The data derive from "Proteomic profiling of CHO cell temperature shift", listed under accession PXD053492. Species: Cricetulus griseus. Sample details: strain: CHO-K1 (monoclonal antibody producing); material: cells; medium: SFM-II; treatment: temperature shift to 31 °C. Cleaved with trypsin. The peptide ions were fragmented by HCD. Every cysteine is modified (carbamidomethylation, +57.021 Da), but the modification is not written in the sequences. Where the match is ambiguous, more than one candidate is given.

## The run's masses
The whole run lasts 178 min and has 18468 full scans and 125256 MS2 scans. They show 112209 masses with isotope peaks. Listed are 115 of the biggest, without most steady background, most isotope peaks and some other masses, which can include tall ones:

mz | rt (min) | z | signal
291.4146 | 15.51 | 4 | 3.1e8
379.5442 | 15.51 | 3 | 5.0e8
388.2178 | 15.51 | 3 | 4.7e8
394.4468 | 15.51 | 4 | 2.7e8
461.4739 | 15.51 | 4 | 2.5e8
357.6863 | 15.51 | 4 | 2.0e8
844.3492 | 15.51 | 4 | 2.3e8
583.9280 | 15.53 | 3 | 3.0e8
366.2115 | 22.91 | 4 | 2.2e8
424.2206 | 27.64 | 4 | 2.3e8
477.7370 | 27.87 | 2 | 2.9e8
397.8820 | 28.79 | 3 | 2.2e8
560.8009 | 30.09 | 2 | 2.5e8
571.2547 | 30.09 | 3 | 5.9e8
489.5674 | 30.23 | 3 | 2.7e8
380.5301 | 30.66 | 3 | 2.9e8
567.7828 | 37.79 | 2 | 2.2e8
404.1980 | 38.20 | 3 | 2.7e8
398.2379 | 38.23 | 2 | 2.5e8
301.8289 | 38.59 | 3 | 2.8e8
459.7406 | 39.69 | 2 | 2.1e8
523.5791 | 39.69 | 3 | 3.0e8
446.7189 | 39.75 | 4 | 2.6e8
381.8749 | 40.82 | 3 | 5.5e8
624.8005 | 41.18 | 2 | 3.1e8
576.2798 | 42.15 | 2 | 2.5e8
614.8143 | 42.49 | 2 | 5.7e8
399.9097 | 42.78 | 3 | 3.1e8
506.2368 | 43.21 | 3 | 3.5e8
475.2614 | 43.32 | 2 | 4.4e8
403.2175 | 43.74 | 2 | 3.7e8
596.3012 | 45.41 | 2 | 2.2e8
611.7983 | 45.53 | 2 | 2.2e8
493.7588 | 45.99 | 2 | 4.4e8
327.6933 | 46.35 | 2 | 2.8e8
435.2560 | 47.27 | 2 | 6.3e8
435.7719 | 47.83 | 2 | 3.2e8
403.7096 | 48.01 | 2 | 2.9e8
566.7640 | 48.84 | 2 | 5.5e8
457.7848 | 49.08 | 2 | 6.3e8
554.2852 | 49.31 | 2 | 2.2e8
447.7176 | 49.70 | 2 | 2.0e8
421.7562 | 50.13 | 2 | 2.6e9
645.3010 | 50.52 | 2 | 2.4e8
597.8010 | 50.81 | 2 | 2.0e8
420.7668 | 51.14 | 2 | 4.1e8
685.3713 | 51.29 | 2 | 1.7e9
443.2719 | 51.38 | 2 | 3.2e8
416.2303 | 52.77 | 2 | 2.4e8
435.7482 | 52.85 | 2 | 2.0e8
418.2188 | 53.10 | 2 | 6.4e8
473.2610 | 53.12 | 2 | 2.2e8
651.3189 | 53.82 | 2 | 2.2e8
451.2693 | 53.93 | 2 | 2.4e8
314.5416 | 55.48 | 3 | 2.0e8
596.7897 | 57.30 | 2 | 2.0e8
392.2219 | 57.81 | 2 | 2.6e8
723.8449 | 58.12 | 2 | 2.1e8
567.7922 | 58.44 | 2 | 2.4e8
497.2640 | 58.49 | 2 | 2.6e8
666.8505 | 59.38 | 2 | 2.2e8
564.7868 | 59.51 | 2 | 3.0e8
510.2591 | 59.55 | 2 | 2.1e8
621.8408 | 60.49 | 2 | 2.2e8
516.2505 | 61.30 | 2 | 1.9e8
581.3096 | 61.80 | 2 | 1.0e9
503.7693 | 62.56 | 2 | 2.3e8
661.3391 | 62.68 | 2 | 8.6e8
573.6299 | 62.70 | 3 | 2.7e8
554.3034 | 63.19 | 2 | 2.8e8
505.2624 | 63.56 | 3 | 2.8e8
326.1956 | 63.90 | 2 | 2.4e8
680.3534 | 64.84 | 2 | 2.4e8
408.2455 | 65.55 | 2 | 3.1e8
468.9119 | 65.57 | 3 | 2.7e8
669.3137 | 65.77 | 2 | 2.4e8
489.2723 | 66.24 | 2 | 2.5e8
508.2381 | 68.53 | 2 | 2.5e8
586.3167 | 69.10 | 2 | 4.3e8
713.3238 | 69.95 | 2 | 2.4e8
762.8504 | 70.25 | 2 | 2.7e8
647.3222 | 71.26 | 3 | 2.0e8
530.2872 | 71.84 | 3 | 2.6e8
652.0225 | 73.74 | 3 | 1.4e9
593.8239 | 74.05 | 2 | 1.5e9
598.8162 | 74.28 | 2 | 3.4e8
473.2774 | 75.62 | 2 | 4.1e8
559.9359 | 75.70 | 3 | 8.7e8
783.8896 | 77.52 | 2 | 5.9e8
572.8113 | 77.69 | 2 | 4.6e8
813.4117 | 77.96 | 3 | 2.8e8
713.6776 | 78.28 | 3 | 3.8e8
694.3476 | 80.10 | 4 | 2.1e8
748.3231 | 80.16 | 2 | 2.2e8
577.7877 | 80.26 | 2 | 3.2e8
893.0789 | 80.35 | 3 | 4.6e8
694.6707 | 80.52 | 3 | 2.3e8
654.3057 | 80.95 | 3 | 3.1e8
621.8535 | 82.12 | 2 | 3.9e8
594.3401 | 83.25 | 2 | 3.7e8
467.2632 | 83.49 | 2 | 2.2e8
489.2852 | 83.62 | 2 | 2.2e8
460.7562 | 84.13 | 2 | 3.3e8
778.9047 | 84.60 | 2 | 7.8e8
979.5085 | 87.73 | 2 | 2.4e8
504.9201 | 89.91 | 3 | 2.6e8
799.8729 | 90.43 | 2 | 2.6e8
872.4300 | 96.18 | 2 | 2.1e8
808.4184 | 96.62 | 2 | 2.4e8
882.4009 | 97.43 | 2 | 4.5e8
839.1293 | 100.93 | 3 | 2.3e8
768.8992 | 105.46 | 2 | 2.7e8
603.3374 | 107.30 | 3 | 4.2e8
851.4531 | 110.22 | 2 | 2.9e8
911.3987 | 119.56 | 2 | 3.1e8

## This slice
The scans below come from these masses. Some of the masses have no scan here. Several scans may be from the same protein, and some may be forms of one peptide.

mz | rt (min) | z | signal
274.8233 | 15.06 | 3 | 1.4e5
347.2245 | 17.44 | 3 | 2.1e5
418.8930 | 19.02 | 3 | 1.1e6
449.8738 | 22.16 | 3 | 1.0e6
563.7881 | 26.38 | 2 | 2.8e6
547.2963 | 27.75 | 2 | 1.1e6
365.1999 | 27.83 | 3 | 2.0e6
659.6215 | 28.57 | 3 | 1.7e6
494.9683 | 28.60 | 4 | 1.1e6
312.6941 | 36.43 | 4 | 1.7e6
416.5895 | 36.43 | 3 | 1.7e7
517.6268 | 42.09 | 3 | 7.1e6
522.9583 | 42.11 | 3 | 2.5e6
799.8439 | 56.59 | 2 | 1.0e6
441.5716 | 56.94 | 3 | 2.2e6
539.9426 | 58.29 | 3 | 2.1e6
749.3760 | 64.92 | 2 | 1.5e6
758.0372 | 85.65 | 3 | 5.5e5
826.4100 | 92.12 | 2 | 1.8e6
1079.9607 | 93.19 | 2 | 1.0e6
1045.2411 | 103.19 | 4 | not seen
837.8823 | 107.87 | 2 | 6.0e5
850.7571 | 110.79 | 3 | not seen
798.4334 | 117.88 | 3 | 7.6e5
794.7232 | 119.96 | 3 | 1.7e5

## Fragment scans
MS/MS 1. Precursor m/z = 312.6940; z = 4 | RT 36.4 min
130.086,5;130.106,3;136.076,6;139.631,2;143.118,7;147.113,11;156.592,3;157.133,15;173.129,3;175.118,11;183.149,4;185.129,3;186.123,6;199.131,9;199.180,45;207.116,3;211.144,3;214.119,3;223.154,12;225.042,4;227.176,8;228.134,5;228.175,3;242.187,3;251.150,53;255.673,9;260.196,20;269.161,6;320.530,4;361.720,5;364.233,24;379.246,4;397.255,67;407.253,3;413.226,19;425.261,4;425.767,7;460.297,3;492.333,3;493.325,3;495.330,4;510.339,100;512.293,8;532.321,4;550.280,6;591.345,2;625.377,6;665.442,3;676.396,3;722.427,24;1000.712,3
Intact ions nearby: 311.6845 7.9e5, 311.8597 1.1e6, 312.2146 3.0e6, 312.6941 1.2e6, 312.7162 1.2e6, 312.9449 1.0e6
Interpretation: ALNVKPLVTHR
Confidence: almost certain, 99%
Other contenders: n/a
Fragment ions: 156.592: y(2)(2+), 157.133: a(2), 175.118: y(1), 185.129: b(2), 207.116: y(3)(2+), 361.720: y(6)(2+), 413.226: y(3), 425.767: y(7)(2+), 512.293: y(4), 532.321: y(9)(2+), 625.377: y(5), 722.427: y(6)

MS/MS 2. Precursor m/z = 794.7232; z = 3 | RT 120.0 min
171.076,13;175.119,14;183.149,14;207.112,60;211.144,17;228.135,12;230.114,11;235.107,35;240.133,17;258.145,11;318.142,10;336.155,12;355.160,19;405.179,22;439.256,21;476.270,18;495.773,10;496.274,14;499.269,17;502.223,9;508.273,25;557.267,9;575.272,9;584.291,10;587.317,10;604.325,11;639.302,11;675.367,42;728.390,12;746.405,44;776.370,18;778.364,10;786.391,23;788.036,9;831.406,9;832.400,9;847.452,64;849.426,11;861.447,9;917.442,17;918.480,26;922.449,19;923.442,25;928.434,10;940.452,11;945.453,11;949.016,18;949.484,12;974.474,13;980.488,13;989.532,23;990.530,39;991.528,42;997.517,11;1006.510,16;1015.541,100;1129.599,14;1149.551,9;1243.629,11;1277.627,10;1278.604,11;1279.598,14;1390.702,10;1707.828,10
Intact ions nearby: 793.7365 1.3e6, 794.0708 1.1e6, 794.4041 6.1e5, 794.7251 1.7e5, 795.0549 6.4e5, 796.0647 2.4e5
Interpretation: AYTSPLIDMFNNPATAAQSLEK
Confidence: almost certain, 99%
Other contenders: n/a
Fragment ions: 183.149: int(PL-28), 207.112: a(2), 211.144: int(PL), 235.107: b(2), 258.145: y(2)-18, 318.142: b(3)-18, 336.155: b(3), 405.179: b(4)-18, 439.256: int(PLID), 476.270: y(4), 499.269: y(10)-18(2+), 502.223: b(5)-18, 508.273: y(10)(2+), 604.325: y(5), 675.367: y(6), 728.390: b(7)-18, 746.405: b(7), 847.452: y(8), 861.447: b(8), 918.480: y(9), 923.442: y(17)-17(2+), 974.474: b(9)-18, 980.488: y(18)(2+), 997.517: y(10)-18, 1015.541: y(10), 1129.599: y(11), 1243.629: y(12), 1390.702: y(13), 1707.828: b(16)

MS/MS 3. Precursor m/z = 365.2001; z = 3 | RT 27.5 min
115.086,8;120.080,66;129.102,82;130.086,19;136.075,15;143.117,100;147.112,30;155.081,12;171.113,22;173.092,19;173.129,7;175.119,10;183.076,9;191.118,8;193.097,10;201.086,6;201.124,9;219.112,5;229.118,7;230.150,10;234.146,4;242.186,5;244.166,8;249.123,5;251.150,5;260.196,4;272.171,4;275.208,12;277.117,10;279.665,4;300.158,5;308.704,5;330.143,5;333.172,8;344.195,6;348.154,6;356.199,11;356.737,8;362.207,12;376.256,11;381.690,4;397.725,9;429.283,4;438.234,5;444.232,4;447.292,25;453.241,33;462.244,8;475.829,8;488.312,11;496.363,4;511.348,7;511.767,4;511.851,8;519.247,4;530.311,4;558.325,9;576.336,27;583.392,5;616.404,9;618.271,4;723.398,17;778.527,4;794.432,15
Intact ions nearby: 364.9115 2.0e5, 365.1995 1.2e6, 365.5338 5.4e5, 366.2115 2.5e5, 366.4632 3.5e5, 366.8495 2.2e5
Interpretation: AVEAFEATKK
Confidence: almost certain, 99%
Other contenders: n/a
Fragment ions: 120.080: Imm-F, 129.102: y(1)-18, 130.086: y(1)-17, 143.117: a(2), 147.112: y(1), 155.081: int(AT-18), 171.113: b(2), 173.092: int(AT), 183.076: int(EA-18), 191.118: int(AF-28), 201.086: int(EA), 201.124: int(VE-28), 219.112: int(AF), 229.118: int(VE), 230.150: int(TK), 249.123: int(FE-28), 275.208: y(2), 277.117: int(FE), 279.665: y(5)-18(2+), 300.158: b(3), 330.143: int(EAF-18), 348.154: int(EAF), 362.207: y(6)(2+), 376.256: y(3), 397.725: y(7)(2+), 429.283: y(4)-18, 447.292: y(4), 453.241: y(8)-18(2+), 462.244: y(8)(2+), 558.325: y(5)-18, 576.336: y(5), 723.398: y(6), 794.432: y(7)

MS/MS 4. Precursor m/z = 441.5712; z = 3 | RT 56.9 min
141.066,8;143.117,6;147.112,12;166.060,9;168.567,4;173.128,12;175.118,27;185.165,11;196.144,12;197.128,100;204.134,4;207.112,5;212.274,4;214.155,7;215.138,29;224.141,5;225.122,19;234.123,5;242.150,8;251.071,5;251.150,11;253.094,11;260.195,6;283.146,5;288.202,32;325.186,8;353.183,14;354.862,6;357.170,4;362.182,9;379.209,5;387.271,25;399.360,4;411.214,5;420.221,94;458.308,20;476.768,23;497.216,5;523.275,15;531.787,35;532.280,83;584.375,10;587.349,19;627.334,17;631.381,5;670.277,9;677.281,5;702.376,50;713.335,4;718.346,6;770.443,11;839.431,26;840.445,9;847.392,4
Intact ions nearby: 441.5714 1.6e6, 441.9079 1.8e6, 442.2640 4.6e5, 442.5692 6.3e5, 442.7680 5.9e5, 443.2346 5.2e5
Interpretation: ELQIHDEAVLR
Confidence: almost certain, 99%
Other contenders: n/a
Fragment ions: 175.118: y(1), 214.155: int(LQ-28), 215.138: a(2), 225.122: b(2)-18, 242.150: int(LQ), 251.150: int(IH), 253.094: int(HD), 288.202: y(2), 353.183: b(3)-18, 379.209: int(QIH), 387.271: y(3), 411.214: y(7)-18(2+), 420.221: y(7)(2+), 458.308: y(4), 476.768: y(8)(2+), 531.787: y(9)-18(2+), 532.280: y(9)-17(2+), 587.349: y(5), 702.376: y(6), 718.346: b(6)-18, 839.431: y(7), 847.392: b(7)-18

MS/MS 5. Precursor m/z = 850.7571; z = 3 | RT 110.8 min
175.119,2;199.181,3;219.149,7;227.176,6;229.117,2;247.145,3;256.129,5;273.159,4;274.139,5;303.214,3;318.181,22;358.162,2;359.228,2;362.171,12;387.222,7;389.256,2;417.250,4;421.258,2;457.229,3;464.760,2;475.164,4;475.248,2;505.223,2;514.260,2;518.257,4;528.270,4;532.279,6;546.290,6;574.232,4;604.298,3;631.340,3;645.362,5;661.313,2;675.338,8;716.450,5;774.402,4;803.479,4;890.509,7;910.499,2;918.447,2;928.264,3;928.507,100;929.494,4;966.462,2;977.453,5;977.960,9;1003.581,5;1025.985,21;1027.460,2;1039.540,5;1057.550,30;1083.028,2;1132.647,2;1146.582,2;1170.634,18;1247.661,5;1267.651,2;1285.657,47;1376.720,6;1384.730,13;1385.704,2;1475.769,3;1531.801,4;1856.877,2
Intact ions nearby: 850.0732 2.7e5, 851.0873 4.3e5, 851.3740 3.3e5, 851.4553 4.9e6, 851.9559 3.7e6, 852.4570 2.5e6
Interpretation: SSVIIPPPDYLECLTMGATSDKR
Confidence: highly likely, 90%
Other contenders: n/a
Fragment ions: 175.119: y(1), 256.129: b(3)-18, 274.139: b(3), 303.214: y(2), 359.228: a(4), 387.222: b(4), 966.462: y(9), 977.453: y(17)(2+), 977.960: y(17)(2+) M+1, 1025.985: y(18)(2+)
Apparently also in the isolation window: AVFVDLEPTVIDEVR, charge 2, m/z 851.46; its peaks: 318.181: b(3), 417.250: b(4), 518.257: y(4), 532.279: b(5), 631.340: y(5), 645.362: b(6), 774.402: b(7), 928.507: y(8), 1057.550: y(9), 1170.634: y(10), 1285.657: y(11), 1384.730: y(12), 1531.801: y(13)

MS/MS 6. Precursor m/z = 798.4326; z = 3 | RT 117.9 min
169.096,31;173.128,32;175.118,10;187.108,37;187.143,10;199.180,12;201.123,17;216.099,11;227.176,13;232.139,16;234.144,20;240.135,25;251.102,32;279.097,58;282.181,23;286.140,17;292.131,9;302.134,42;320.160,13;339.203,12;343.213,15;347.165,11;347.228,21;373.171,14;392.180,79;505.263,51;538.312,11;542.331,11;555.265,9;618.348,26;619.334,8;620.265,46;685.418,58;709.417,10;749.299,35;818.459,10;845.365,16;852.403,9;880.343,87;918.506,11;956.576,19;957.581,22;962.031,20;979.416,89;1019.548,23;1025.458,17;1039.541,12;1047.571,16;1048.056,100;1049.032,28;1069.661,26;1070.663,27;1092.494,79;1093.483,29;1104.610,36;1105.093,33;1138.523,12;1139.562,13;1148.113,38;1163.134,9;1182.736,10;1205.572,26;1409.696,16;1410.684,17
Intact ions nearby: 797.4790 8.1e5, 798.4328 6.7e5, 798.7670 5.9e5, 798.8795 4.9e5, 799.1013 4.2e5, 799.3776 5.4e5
Interpretation: VSLGDSSLEADHIISAIPAAVLSK
Confidence: highly likely, 90%
Other contenders: n/a
Fragment ions: 169.096: b(2)-18, 187.108: b(2), 234.144: y(2), 282.181: b(3)-18, 339.203: b(4)-18, 343.213: y(7)(2+), 347.228: y(3), 685.418: y(7), 956.576: y(10), 957.581: y(10) M+1, 1047.571: y(21)(2+), 1069.661: y(11), 1070.663: y(11) M+1, 1182.736: y(12)

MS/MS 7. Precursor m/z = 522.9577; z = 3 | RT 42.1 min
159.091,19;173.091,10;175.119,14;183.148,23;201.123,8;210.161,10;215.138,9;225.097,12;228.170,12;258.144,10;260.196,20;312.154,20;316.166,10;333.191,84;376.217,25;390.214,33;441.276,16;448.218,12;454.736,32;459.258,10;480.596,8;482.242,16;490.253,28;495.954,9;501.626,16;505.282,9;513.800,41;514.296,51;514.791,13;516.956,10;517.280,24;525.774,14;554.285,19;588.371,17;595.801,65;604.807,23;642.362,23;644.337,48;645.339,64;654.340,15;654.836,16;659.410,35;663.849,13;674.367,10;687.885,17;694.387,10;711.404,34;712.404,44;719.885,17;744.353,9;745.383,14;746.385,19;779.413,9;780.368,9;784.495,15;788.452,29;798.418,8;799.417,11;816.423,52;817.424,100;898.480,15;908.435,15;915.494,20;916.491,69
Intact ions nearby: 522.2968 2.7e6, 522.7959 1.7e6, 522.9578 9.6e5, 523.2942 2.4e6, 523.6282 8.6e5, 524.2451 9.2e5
Interpretation: KPM[+15.9949]VLGHEAAGTVIK
Confidence: almost certain, 99%
Other contenders: n/a
Fragment ions: 258.144: int(GTV), 260.196: y(2), 390.214: b(7)(2+), 454.736: b(8)(2+), 490.253: b(9)(2+), 501.626: p-64(3+), 516.956: p-18(3+), 517.280: p-17(3+), 525.774: b(10)(2+), 554.285: b(11)(2+), 588.371: y(6), 595.801: b(12)-18(2+), 604.807: b(12)(2+), 642.362: b(6), 645.339: b(13)-18(2+), 654.340: b(13)(2+), 659.410: y(7), 687.885: y(14)-64(2+), 719.885: y(14)(2+), 779.413: b(7), 788.452: y(8)
Apparently also in the isolation window: KVATPVDWK, charge 2, m/z 522.29; its peaks: 228.170: b(2), 333.191: y(2), 448.218: y(3), 644.337: y(5), 711.404: b(7), 745.383: y(6), 816.423: y(7), 915.494: y(8)

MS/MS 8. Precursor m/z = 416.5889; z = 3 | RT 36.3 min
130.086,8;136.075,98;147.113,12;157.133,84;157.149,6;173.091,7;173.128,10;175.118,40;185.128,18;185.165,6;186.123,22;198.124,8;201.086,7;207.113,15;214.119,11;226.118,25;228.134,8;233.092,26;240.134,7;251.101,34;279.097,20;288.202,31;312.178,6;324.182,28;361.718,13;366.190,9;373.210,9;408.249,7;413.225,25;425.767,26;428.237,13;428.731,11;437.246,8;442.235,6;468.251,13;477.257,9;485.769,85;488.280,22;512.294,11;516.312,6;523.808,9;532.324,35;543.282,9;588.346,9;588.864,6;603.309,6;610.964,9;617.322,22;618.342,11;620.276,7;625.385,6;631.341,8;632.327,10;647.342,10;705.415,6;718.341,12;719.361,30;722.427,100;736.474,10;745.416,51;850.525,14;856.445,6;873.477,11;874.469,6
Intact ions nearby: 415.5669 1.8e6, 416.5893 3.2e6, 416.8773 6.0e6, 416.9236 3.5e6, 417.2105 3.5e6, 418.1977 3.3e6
Same neutral mass as scan 1, at another charge and at about the same time. The peaks in common include scan 1's y(3), y(3)(2+), y(4), y(5), y(6), y(6)(2+), y(7)(2+) and y(9)(2+).
Interpretation: ALNVKPLVTHR
Confidence: almost certain, 99%
Other contenders: n/a
Fragment ions: 157.133: a(2), 175.118: y(1), 185.128: b(2), 207.113: y(3)(2+), 312.178: y(2), 361.718: y(6)(2+), 413.225: y(3), 425.767: y(7)(2+), 512.294: y(4), 523.808: y(9)-17(2+), 532.324: y(9)(2+), 588.864: y(10)(2+), 625.385: y(5), 705.415: y(6)-17, 722.427: y(6), 736.474: b(7), 850.525: y(7)
Apparently also in the isolation window: YDPQKEAELR, charge 3, m/z 416.88; its peaks: 279.097: b(2), 288.202: y(2), 488.280: y(4), 617.322: y(5), 745.416: y(6), 873.477: y(7)

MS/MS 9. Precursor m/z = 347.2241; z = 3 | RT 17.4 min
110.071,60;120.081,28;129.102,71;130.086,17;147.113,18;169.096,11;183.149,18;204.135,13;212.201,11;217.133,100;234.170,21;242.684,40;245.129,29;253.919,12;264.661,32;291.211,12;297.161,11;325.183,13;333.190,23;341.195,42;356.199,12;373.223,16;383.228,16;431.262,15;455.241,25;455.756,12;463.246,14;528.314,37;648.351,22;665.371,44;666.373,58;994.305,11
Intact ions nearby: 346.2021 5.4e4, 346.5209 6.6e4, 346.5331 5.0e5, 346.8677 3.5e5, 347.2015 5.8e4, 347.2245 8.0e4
Interpretation: KKGVVPGGGLK
Confidence: highly likely, 90%
Other contenders: n/a
Fragment ions: 129.102: b(2)(2+), 130.086: y(1)-17, 147.113: y(1), 264.661: y(6)(2+), 431.262: y(5), 528.314: y(6)

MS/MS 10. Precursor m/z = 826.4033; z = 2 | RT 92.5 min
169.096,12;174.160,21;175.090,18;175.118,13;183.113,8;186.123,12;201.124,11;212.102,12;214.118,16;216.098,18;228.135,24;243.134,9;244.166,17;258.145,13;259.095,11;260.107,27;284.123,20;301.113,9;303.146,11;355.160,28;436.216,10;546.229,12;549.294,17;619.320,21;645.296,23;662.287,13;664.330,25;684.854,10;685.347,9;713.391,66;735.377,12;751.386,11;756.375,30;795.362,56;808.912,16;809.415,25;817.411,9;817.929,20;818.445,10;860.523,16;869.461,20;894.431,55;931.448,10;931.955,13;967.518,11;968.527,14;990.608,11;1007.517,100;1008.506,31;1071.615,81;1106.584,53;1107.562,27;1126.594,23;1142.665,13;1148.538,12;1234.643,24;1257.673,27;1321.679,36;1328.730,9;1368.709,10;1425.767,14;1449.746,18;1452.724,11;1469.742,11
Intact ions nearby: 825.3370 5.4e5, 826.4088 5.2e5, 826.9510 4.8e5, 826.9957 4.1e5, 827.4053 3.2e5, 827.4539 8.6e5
Interpretation: AMGASQVLVMDLSSSR
Confidence: almost certain, 99%
Other contenders: n/a
Fragment ions: 175.090: a(2), 175.118: y(1), 216.098: int(GAS), 260.107: b(3), 436.216: y(4), 546.229: b(6), 549.294: y(5), 645.296: b(7), 664.330: y(6), 795.362: y(7), 817.411: p-18(2+), 894.431: y(8), 1007.517: y(9), 1106.584: y(10), 1234.643: y(11), 1321.679: y(12), 1449.746: y(14)
Apparently also in the isolation window: LNPADAPNPVVFVATK, charge 2, m/z 826.95; its peaks: 228.135: b(2), 860.523: y(8), 1071.615: y(10), 1257.673: y(12), 1425.767: y(14)

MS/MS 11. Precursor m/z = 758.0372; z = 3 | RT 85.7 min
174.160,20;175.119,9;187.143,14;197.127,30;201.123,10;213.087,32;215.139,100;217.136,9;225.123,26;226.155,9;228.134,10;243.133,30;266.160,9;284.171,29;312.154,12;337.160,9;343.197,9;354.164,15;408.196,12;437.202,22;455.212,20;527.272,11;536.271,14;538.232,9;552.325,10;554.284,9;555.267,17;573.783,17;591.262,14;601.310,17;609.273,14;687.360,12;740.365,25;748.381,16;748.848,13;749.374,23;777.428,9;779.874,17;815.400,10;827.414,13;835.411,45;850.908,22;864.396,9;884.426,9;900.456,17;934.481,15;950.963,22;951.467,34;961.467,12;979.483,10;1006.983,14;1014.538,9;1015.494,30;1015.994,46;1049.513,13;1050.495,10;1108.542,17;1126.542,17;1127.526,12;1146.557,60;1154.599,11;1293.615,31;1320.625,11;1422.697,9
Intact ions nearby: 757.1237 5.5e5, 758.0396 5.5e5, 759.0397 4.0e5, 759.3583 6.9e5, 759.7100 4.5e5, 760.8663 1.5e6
Interpretation: ELETVAAHQFPDVSFSMVHK
Confidence: almost certain, 99%
Other contenders: n/a
Fragment ions: 201.123: int(TV), 213.087: int(PD), 215.139: a(2), 225.123: b(2)-18, 243.133: b(2), 266.160: y(2)-18, 284.171: y(2), 312.154: int(PDV), 337.160: int(AHQ), 343.197: int(TVAA), 354.164: b(3)-18, 408.196: int(AAHQ), 455.212: b(4)-18, 554.284: b(5)-18, 555.267: b(10)-17(2+), 573.783: y(10)(2+), 601.310: y(5), 748.381: y(6), 779.874: y(13)(2+), 815.400: y(14)(2+), 835.411: y(7), 850.908: y(15)(2+), 900.456: y(16)(2+), 934.481: y(8), 950.963: y(17)(2+), 951.467: y(17)(2+) M+1, 961.467: b(9)-18, 979.483: b(9), 1006.983: y(18)-17(2+), 1015.494: y(18)(2+), 1015.994: y(18)(2+) M+1, 1049.513: y(9), 1108.542: b(10)-18, 1126.542: b(10), 1146.557: y(10), 1293.615: y(11), 1320.625: b(12)-18

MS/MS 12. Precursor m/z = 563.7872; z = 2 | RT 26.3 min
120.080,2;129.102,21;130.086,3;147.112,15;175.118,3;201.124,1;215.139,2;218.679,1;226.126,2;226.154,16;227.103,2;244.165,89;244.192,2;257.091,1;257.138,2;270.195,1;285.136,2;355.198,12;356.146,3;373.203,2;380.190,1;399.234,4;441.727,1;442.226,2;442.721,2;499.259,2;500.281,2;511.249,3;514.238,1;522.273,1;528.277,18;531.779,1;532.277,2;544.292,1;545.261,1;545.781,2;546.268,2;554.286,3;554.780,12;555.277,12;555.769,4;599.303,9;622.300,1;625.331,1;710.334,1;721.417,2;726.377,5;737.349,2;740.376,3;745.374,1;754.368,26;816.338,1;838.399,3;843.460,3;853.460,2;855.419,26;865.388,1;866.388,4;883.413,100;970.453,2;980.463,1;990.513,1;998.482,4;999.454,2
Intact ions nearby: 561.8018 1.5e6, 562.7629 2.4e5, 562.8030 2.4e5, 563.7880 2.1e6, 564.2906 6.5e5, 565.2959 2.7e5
Interpretation: RLEEPEEPK
Confidence: almost certain, 99%
Other contenders: n/a
Fragment ions: 129.102: y(1)-18, 130.086: y(1)-17, 147.112: y(1), 226.154: y(2)-18, 227.103: int(EP), 244.165: y(2), 270.195: b(2), 355.198: y(3)-18, 356.146: int(EEP), 373.203: y(3), 399.234: b(3), 500.281: a(4), 511.249: b(4)-17, 528.277: b(4), 554.780: p-18(2+), 555.277: p-17(2+), 599.303: y(5), 625.331: b(5), 710.334: y(6)-18, 726.377: a(6), 737.349: b(6)-17, 754.368: b(6), 855.419: a(7), 866.388: b(7)-17, 883.413: b(7), 980.463: b(8)

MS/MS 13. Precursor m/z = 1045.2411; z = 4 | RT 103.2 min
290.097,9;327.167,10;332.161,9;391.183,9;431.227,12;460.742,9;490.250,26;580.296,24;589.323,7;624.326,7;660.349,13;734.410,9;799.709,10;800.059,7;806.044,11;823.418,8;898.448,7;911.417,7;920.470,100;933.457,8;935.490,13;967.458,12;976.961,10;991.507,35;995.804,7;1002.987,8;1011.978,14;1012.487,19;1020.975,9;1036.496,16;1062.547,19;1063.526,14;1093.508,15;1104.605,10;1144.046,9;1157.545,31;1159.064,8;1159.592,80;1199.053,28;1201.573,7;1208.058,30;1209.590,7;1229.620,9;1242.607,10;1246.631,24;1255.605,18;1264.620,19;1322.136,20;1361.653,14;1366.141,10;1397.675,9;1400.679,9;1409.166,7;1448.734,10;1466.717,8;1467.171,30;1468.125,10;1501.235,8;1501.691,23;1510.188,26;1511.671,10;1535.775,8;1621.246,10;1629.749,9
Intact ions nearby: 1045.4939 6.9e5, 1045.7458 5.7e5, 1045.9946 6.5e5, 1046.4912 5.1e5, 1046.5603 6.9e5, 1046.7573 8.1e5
Interpretation: GGELPLRPDFFGPSQEHSAYQTIDSSDSPAAPYAVVEDK
Confidence: almost certain, 99%
Other contenders: n/a
Fragment ions: 290.097: int(DSS), 327.167: int(SPAA), 332.161: int(APY), 391.183: y(3), 431.227: int(PYAV), 460.742: y(8)(2+), 490.250: y(4), 580.296: y(11)(2+), 589.323: y(5), 660.349: y(6), 823.418: y(7), 920.470: y(8), 935.490: b(9), 967.458: b(18)-18(2+), 991.507: y(9), 1002.987: b(19)-18(2+), 1011.978: b(19)(2+), 1012.487: b(19)(2+) M+1, 1062.547: y(10), 1093.508: b(20)(2+), 1157.545: b(21)(2+), 1159.592: y(11), 1199.053: b(22)-18(2+), 1208.058: b(22)(2+), 1229.620: b(11), 1246.631: y(12), 1255.605: b(23)-18(2+), 1264.620: b(23)(2+), 1322.136: b(24)(2+), 1361.653: y(13), 1409.166: b(26)(2+), 1501.691: b(28)-17(2+), 1510.188: b(28)(2+), 1621.246: b(31)-17(2+), 1629.749: b(31)(2+)

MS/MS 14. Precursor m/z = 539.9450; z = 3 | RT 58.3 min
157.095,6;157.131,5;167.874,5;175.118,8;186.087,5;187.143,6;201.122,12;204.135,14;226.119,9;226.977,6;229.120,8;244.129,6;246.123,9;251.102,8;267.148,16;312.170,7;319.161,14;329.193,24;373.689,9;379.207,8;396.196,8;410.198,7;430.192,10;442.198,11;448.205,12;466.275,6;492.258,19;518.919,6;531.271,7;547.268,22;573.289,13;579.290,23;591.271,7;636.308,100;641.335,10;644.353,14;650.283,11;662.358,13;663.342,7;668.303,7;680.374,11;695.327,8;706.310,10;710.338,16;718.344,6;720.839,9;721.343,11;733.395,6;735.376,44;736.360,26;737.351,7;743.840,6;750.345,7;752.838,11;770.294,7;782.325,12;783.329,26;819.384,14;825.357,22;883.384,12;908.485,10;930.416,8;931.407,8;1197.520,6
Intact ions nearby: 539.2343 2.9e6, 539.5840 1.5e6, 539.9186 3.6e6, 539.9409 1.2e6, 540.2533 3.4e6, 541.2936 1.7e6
Interpretation: IQHLSTIDYVEDGK
Confidence: highly likely, 90%
Other contenders: n/a
Fragment ions: 204.135: y(2), 319.161: y(3), 379.207: b(3), 430.192: y(4)-18, 448.205: y(4), 547.268: y(5), 662.358: b(6)-18, 663.342: b(6)-17, 680.374: b(6), 710.338: y(6), 736.360: b(13)(2+), 825.357: y(7), 908.485: b(8)
Apparently also in the isolation window: IDKTDYM[+15.9949]VGSYGPR, charge 3, m/z 539.92; its peaks: 175.118: y(1), 229.120: b(2), 329.193: y(3), 492.258: y(4), 573.289: b(5), 579.290: y(5), 636.308: y(6), 735.376: y(7), 883.384: b(7)

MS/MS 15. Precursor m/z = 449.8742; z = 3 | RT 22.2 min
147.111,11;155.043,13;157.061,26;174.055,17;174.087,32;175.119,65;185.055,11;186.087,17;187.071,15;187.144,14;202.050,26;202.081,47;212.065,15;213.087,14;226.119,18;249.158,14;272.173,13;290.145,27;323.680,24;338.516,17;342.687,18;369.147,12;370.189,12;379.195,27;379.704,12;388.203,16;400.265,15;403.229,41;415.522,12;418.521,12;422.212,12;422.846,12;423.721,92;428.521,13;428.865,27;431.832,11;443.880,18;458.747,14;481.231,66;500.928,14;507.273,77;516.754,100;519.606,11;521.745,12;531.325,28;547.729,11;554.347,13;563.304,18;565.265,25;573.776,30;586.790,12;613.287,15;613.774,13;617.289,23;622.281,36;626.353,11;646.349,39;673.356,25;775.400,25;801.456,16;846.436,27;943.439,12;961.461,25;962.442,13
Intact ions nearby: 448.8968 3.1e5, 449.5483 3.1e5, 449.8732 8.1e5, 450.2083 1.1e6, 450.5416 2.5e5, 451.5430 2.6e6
Interpretation: NSNADAEDKLDR
Confidence: almost certain, 99%
Other contenders: n/a
Fragment ions: 174.087: a(2), 175.119: y(1), 185.055: b(2)-17, 186.087: int(NA), 187.071: int(AD), 202.081: b(2), 290.145: y(2), 323.680: y(5)(2+), 369.147: b(4)-18, 379.195: y(6)-18(2+), 388.203: y(6)(2+), 403.229: y(3), 423.721: y(7)(2+), 443.880: p-18(3+), 481.231: y(8)(2+), 516.754: y(9)(2+), 531.325: y(4), 565.265: y(10)-17(2+), 573.776: y(10)(2+), 617.289: y(11)(2+), 646.349: y(5), 775.400: y(6), 846.436: y(7), 943.439: y(8)-18, 961.461: y(8)

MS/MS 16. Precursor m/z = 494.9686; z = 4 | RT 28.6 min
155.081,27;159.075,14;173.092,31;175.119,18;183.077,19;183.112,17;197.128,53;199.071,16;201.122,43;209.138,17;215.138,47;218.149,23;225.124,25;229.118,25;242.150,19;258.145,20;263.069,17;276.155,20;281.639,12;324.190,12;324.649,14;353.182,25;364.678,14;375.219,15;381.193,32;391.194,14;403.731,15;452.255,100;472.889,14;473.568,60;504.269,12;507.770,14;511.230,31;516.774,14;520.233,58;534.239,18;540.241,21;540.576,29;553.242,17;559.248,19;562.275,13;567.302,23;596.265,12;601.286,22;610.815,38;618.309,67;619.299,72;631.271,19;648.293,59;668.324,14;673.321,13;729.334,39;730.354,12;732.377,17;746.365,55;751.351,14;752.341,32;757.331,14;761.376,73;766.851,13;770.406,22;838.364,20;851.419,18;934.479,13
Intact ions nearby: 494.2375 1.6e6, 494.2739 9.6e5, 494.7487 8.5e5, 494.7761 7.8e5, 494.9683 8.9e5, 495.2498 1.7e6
Interpretation: EATGSDSEHETTLGSHYR
Confidence: almost certain, 99%
Other contenders: n/a
Fragment ions: 173.092: a(2), 175.119: y(1), 183.077: b(2)-18, 281.639: y(4)(2+), 472.889: y(12)(3+), 511.230: y(13)(3+), 540.241: y(14)(3+), 540.576: y(14)(3+) M+1, 559.248: y(15)(3+), 562.275: y(4), 601.286: y(5)-18, 619.299: y(5), 732.377: y(6), 757.331: y(13)-18(2+), 838.364: y(15)(2+), 934.479: y(8)

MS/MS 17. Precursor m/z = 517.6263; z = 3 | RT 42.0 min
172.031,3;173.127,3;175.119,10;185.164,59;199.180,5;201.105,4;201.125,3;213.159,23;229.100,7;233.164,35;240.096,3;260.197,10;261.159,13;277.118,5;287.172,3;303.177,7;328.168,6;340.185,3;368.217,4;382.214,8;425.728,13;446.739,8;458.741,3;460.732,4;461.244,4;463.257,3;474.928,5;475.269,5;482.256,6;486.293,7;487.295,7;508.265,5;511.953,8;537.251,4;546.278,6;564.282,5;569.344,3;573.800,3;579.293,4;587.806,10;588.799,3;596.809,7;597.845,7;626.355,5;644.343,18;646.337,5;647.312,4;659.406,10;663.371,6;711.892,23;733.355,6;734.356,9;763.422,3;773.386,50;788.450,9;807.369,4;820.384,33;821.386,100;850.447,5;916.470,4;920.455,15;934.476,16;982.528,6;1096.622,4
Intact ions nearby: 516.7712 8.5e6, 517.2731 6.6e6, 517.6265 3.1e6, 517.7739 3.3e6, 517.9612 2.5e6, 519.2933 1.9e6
Against scan 7, the neutral mass is about 15.99 Da lighter. The peaks in common include that scan's y(2), y(7) and y(8). Moved by the same mass, divided by the ion's charge: scan 7's b(7) to 763.422, b(7)(2+) to 382.214, b(8)(2+) to 446.739, b(9)(2+) to 482.256, b(11)(2+) to 546.278.
Interpretation: KPMVLGHEAAGTVIK
Confidence: almost certain, 99%
Other contenders: n/a
Fragment ions: 260.197: y(2), 328.168: int(PMV), 382.214: b(7)(2+), 446.739: b(8)(2+), 463.257: y(9)(2+), 474.928: y(14)(3+), 482.256: b(9)(2+), 511.953: p-17(3+), 546.278: b(11)(2+), 569.344: b(5), 587.806: b(12)-18(2+), 596.809: b(12)(2+), 597.845: y(12)(2+), 646.337: b(13)(2+), 659.406: y(7), 663.371: y(13)(2+), 711.892: y(14)(2+), 763.422: b(7), 788.450: y(8), 982.528: y(10)

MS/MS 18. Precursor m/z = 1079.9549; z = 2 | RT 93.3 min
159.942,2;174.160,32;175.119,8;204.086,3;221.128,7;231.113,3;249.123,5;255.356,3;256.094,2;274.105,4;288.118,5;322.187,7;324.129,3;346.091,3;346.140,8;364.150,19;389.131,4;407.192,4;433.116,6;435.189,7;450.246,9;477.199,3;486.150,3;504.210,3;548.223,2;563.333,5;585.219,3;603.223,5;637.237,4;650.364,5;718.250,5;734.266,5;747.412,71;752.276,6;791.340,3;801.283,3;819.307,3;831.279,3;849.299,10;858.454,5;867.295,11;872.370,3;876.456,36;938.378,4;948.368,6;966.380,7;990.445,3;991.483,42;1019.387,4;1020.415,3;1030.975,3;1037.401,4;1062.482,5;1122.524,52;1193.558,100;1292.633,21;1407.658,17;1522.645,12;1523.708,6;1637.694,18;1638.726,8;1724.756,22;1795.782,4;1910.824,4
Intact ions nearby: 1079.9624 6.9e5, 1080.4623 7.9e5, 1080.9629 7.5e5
Interpretation: FTDASDDDVAMDEPSLQFR
Confidence: highly likely, 90%
Other contenders: n/a
Fragment ions: 175.119: y(1), 221.128: a(2), 231.113: b(2)-18, 249.123: b(2), 256.094: int(DAS-18), 274.105: int(DAS), 288.118: int(TDA), 322.187: y(2), 346.091: int(DDD), 346.140: b(3)-18, 364.150: b(3), 389.131: int(DASD), 407.192: a(4), 433.116: int(SDDD), 435.189: b(4), 450.246: y(3), 504.210: b(5)-18, 563.333: y(4), 637.237: b(6), 650.364: y(5), 734.266: b(7)-18, 747.412: y(6), 752.276: b(7), 849.299: b(8)-18, 858.454: y(7)-18, 867.295: b(8), 876.456: y(7), 938.378: a(9), 948.368: b(9)-18, 966.380: b(9), 991.483: y(8), 1019.387: b(10)-18, 1037.401: b(10), 1122.524: y(9), 1193.558: y(10), 1292.633: y(11), 1407.658: y(12), 1637.694: y(14), 1724.756: y(15), 1795.782: y(16), 1910.824: y(17)

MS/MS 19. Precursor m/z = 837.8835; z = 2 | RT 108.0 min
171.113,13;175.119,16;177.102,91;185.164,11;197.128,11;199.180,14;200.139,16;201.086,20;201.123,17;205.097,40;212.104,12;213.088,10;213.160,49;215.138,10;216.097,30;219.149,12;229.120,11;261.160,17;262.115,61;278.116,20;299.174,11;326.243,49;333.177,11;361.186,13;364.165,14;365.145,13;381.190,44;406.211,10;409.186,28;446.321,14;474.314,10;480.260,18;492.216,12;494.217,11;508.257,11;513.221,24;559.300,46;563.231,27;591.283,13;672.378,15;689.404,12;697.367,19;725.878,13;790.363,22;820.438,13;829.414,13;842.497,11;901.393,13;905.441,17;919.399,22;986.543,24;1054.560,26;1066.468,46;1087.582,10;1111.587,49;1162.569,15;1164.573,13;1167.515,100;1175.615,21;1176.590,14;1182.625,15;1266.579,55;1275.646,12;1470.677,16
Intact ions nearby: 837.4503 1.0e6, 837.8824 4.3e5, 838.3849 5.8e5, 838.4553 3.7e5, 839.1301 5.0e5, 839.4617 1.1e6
Interpretation: GFGFVTFENIDDAKD
Confidence: almost certain, 99%
Other contenders: n/a
Fragment ions: 177.102: a(2), 205.097: b(2), 262.115: b(3), 333.177: y(3), 381.190: a(4), 409.186: b(4), 480.260: a(5), 508.257: b(5), 563.231: y(5), 790.363: y(7), 901.393: y(8)-18, 919.399: y(8), 1066.468: y(9), 1167.515: y(10), 1266.579: y(11), 1470.677: y(13)

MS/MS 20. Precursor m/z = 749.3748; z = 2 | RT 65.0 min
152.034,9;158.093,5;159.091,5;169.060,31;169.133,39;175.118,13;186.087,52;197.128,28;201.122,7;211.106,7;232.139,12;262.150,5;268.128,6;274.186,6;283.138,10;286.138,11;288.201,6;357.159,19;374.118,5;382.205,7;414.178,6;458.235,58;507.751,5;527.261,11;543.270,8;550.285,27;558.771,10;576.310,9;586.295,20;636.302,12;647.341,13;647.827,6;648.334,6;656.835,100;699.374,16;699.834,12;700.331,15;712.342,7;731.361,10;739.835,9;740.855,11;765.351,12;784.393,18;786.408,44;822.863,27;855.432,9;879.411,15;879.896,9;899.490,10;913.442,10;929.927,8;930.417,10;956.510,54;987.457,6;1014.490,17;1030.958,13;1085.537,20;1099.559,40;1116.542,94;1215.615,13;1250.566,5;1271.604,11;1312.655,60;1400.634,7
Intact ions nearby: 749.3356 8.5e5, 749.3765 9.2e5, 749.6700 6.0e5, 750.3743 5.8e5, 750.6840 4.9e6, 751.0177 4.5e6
Interpretation: GQPVCGLSLQPEGR
Confidence: almost certain, 99%
Other contenders: n/a
Fragment ions: 158.093: a(2), 169.060: b(2)-17, 169.133: int(PV-28), 175.118: y(1), 186.087: b(2), 197.128: int(PV), 201.122: int(LS), 232.139: y(2), 283.138: b(3), 357.159: int(PVC), 382.205: b(4), 414.178: int(PVCG), 458.235: y(4), 527.261: int(PVCGL), 558.771: y(10)(2+), 586.295: y(5), 647.827: y(12)-18(2+), 648.334: y(12)-18(2+) M+1, 656.835: y(12)(2+), 699.374: y(6), 712.342: b(7), 740.855: p-17(2+), 786.408: y(7), 899.490: y(8), 956.510: y(9), 1116.542: y(10), 1215.615: y(11), 1312.655: y(12)
Apparently also in the isolation window: ANSDTLDEEWATEHASQVSR, charge 3, m/z 749.34; its peaks: 262.150: y(2), 576.310: y(5), 647.341: y(6), 913.442: y(8), 1014.490: y(9), 1271.604: y(11)

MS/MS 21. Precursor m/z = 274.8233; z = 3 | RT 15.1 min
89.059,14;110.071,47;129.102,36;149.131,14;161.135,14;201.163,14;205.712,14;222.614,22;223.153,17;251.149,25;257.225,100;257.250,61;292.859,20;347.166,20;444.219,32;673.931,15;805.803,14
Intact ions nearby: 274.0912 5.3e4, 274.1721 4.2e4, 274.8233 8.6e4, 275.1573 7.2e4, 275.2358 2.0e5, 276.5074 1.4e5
Interpretation: HLKPGDR
Confidence: highly likely, 95%
Other contenders: n/a
Fragment ions: 110.071: Imm-H, 222.614: y(4)(2+), 223.153: a(2), 251.149: b(2), 347.166: y(3), 444.219: y(4)

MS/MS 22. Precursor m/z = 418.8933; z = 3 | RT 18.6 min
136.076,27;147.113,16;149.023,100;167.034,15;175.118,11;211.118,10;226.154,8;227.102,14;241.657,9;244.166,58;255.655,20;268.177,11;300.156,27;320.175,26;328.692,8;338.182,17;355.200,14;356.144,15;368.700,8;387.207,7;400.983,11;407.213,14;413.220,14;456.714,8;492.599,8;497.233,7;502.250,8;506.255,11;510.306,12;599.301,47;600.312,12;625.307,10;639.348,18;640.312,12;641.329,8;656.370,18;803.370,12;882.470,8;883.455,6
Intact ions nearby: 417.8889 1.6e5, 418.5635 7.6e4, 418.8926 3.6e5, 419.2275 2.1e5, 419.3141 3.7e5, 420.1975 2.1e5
Compared with scan 12, this peptide measures about 128.10 Da heavier. Recurring here: that scan's y(1), y(2) and y(5). Moved by the same mass: that scan's b(4) to 656.370 (b(5) here), b(6) to 882.470 (b(7) here).
Interpretation: KRLEEPEEPK
Confidence: almost certain, 99%
Other contenders: n/a
Fragment ions: 147.113: y(1), 226.154: y(2)-18, 227.102: int(EP), 244.166: y(2), 255.655: b(4)-17(2+), 268.177: b(2)-17, 300.156: y(5)(2+), 320.175: b(5)-17(2+), 328.692: b(5)(2+), 355.200: y(3)-18, 356.144: int(EEP), 368.700: b(6)-17(2+), 413.220: p-17(3+), 502.250: y(4), 506.255: b(8)(2+), 510.306: b(4)-17, 599.301: y(5), 639.348: b(5)-17, 656.370: b(5), 882.470: b(7)

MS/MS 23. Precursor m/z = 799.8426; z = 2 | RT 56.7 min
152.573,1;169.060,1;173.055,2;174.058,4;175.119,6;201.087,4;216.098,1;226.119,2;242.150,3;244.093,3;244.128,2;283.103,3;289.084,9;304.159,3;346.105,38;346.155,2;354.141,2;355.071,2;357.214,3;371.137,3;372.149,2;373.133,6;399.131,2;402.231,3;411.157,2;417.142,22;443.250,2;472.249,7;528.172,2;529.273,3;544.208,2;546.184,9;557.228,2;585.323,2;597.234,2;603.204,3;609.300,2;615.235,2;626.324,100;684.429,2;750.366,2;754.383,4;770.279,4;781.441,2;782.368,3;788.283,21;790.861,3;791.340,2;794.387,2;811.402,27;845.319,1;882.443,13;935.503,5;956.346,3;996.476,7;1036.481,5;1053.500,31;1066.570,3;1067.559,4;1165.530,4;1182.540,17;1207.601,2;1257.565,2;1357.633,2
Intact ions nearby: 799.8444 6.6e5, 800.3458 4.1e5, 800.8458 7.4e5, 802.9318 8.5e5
Interpretation: [+42.0106]-MDGAEGNAGQPGPAER
Confidence: almost certain, 99%
Other contenders: n/a
Fragment ions: 173.055: int(DG), 174.058: b(1), 175.119: y(1), 201.087: int(AE), 226.119: int(QP), 244.093: int(DGA), 289.084: b(2), 304.159: y(2), 346.105: b(3), 372.149: int(AEGN), 373.133: int(DGAE), 399.131: b(4)-18, 417.142: b(4), 472.249: y(4), 528.172: b(5)-18, 529.273: y(5), 546.184: b(5), 603.204: b(6), 609.300: y(6)-17, 626.324: y(6), 754.383: y(7), 770.279: b(8)-18, 788.283: b(8), 811.402: y(8), 882.443: y(9), 956.346: b(10)-17, 996.476: y(10), 1036.481: y(11)-17, 1053.500: y(11), 1165.530: y(12)-17, 1182.540: y(12)

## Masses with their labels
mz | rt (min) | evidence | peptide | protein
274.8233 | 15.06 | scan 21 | HLKPGDR | Sord
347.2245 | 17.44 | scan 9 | KKGVVPGGGLK | Eif3j
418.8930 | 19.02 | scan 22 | KRLEEPEEPK | Eif3j
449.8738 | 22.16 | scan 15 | NSNADAEDKLDR | Pqbp1
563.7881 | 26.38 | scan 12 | RLEEPEEPK | Eif3j
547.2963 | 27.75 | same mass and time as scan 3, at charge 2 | AVEAFEATKK | Sord
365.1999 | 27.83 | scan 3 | AVEAFEATKK | Sord
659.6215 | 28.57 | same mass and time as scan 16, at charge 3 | EATGSDSEHETTLGSHYR | FERM domain-containing protein 8 (A0A9J7JLL3)
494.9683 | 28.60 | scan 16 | EATGSDSEHETTLGSHYR | FERM domain-containing protein 8 (A0A9J7JLL3)
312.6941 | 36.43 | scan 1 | ALNVKPLVTHR | Sord
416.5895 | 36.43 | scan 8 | ALNVKPLVTHR | Sord
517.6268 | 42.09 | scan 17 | KPMVLGHEAAGTVIK | Sord
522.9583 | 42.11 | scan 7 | KPM[+15.9949]VLGHEAAGTVIK | Sord
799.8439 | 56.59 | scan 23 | [+42.0106]-MDGAEGNAGQPGPAER | FERM domain-containing protein 8 (A0A9J7JLL3)
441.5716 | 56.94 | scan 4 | ELQIHDEAVLR | FERM domain-containing protein 8 (A0A9J7JLL3)
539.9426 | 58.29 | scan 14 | IQHLSTIDYVEDGK | FERM domain-containing protein 8 (A0A9J7JLL3)
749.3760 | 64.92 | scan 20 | GQPVCGLSLQPEGR | Ppox
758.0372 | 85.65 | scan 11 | ELETVAAHQFPDVSFSMVHK | BOS complex subunit NCLN (G3HSJ1)
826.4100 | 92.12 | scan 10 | AMGASQVLVMDLSSSR | Sord
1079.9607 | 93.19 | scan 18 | FTDASDDDVAMDEPSLQFR | FERM domain-containing protein 8 (A0A9J7JLL3)
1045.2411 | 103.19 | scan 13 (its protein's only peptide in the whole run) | GGELPLRPDFFGPSQEHSAYQTIDSSDSPAAPYAVVEDK | Agtrap (rests on one peptide)
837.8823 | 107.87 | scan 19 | GFGFVTFENIDDAKD | CIRBP
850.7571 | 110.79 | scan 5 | SSVIIPPPDYLECLTMGATSDKR | BAR/IMD domain-containing adapter protein 2-like 1 (A0A061I0V1)
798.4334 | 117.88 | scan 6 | VSLGDSSLEADHIISAIPAAVLSK | Ppox
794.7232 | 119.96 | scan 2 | AYTSPLIDMFNNPATAAQSLEK | BAR/IMD domain-containing adapter protein 2-like 1 (A0A061I0V1)

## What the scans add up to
- Scans 1, 3, 7, 8, 10, 17 and 21: 5 peptides of Sorbitol dehydrogenase (Sord, G3H0S4). These scans cover residues 64-78, 85-91, 194-209, 315-325 and 331-340 of its 357 residues.
- Scans 2 and 5: 2 peptides of BAR/IMD domain-containing adapter protein 2-like 1 (H671_4g13261, A0A061I0V1). These scans cover residues 308-329 and 446-468 of its 531 residues.
- Scans 4, 14, 16, 18 and 23: 5 peptides of FERM domain-containing protein 8 (LOC100768591, A0A9J7JLL3). These scans cover residues 1-16, 108-126, 136-146, 239-256 and 415-428 of its 466 residues.
- Scans 6 and 20: 2 peptides of Protoporphyrinogen oxidase (Ppox, G3HU16). These scans cover residues 254-267 and 270-293 of its 477 residues.
- Scans 9, 12 and 22: 3 peptides of Eukaryotic translation initiation factor 3 subunit J (Eif3j, A0A8C2LMG5). These scans cover residues 100-109 and 226-236 of its 261 residues.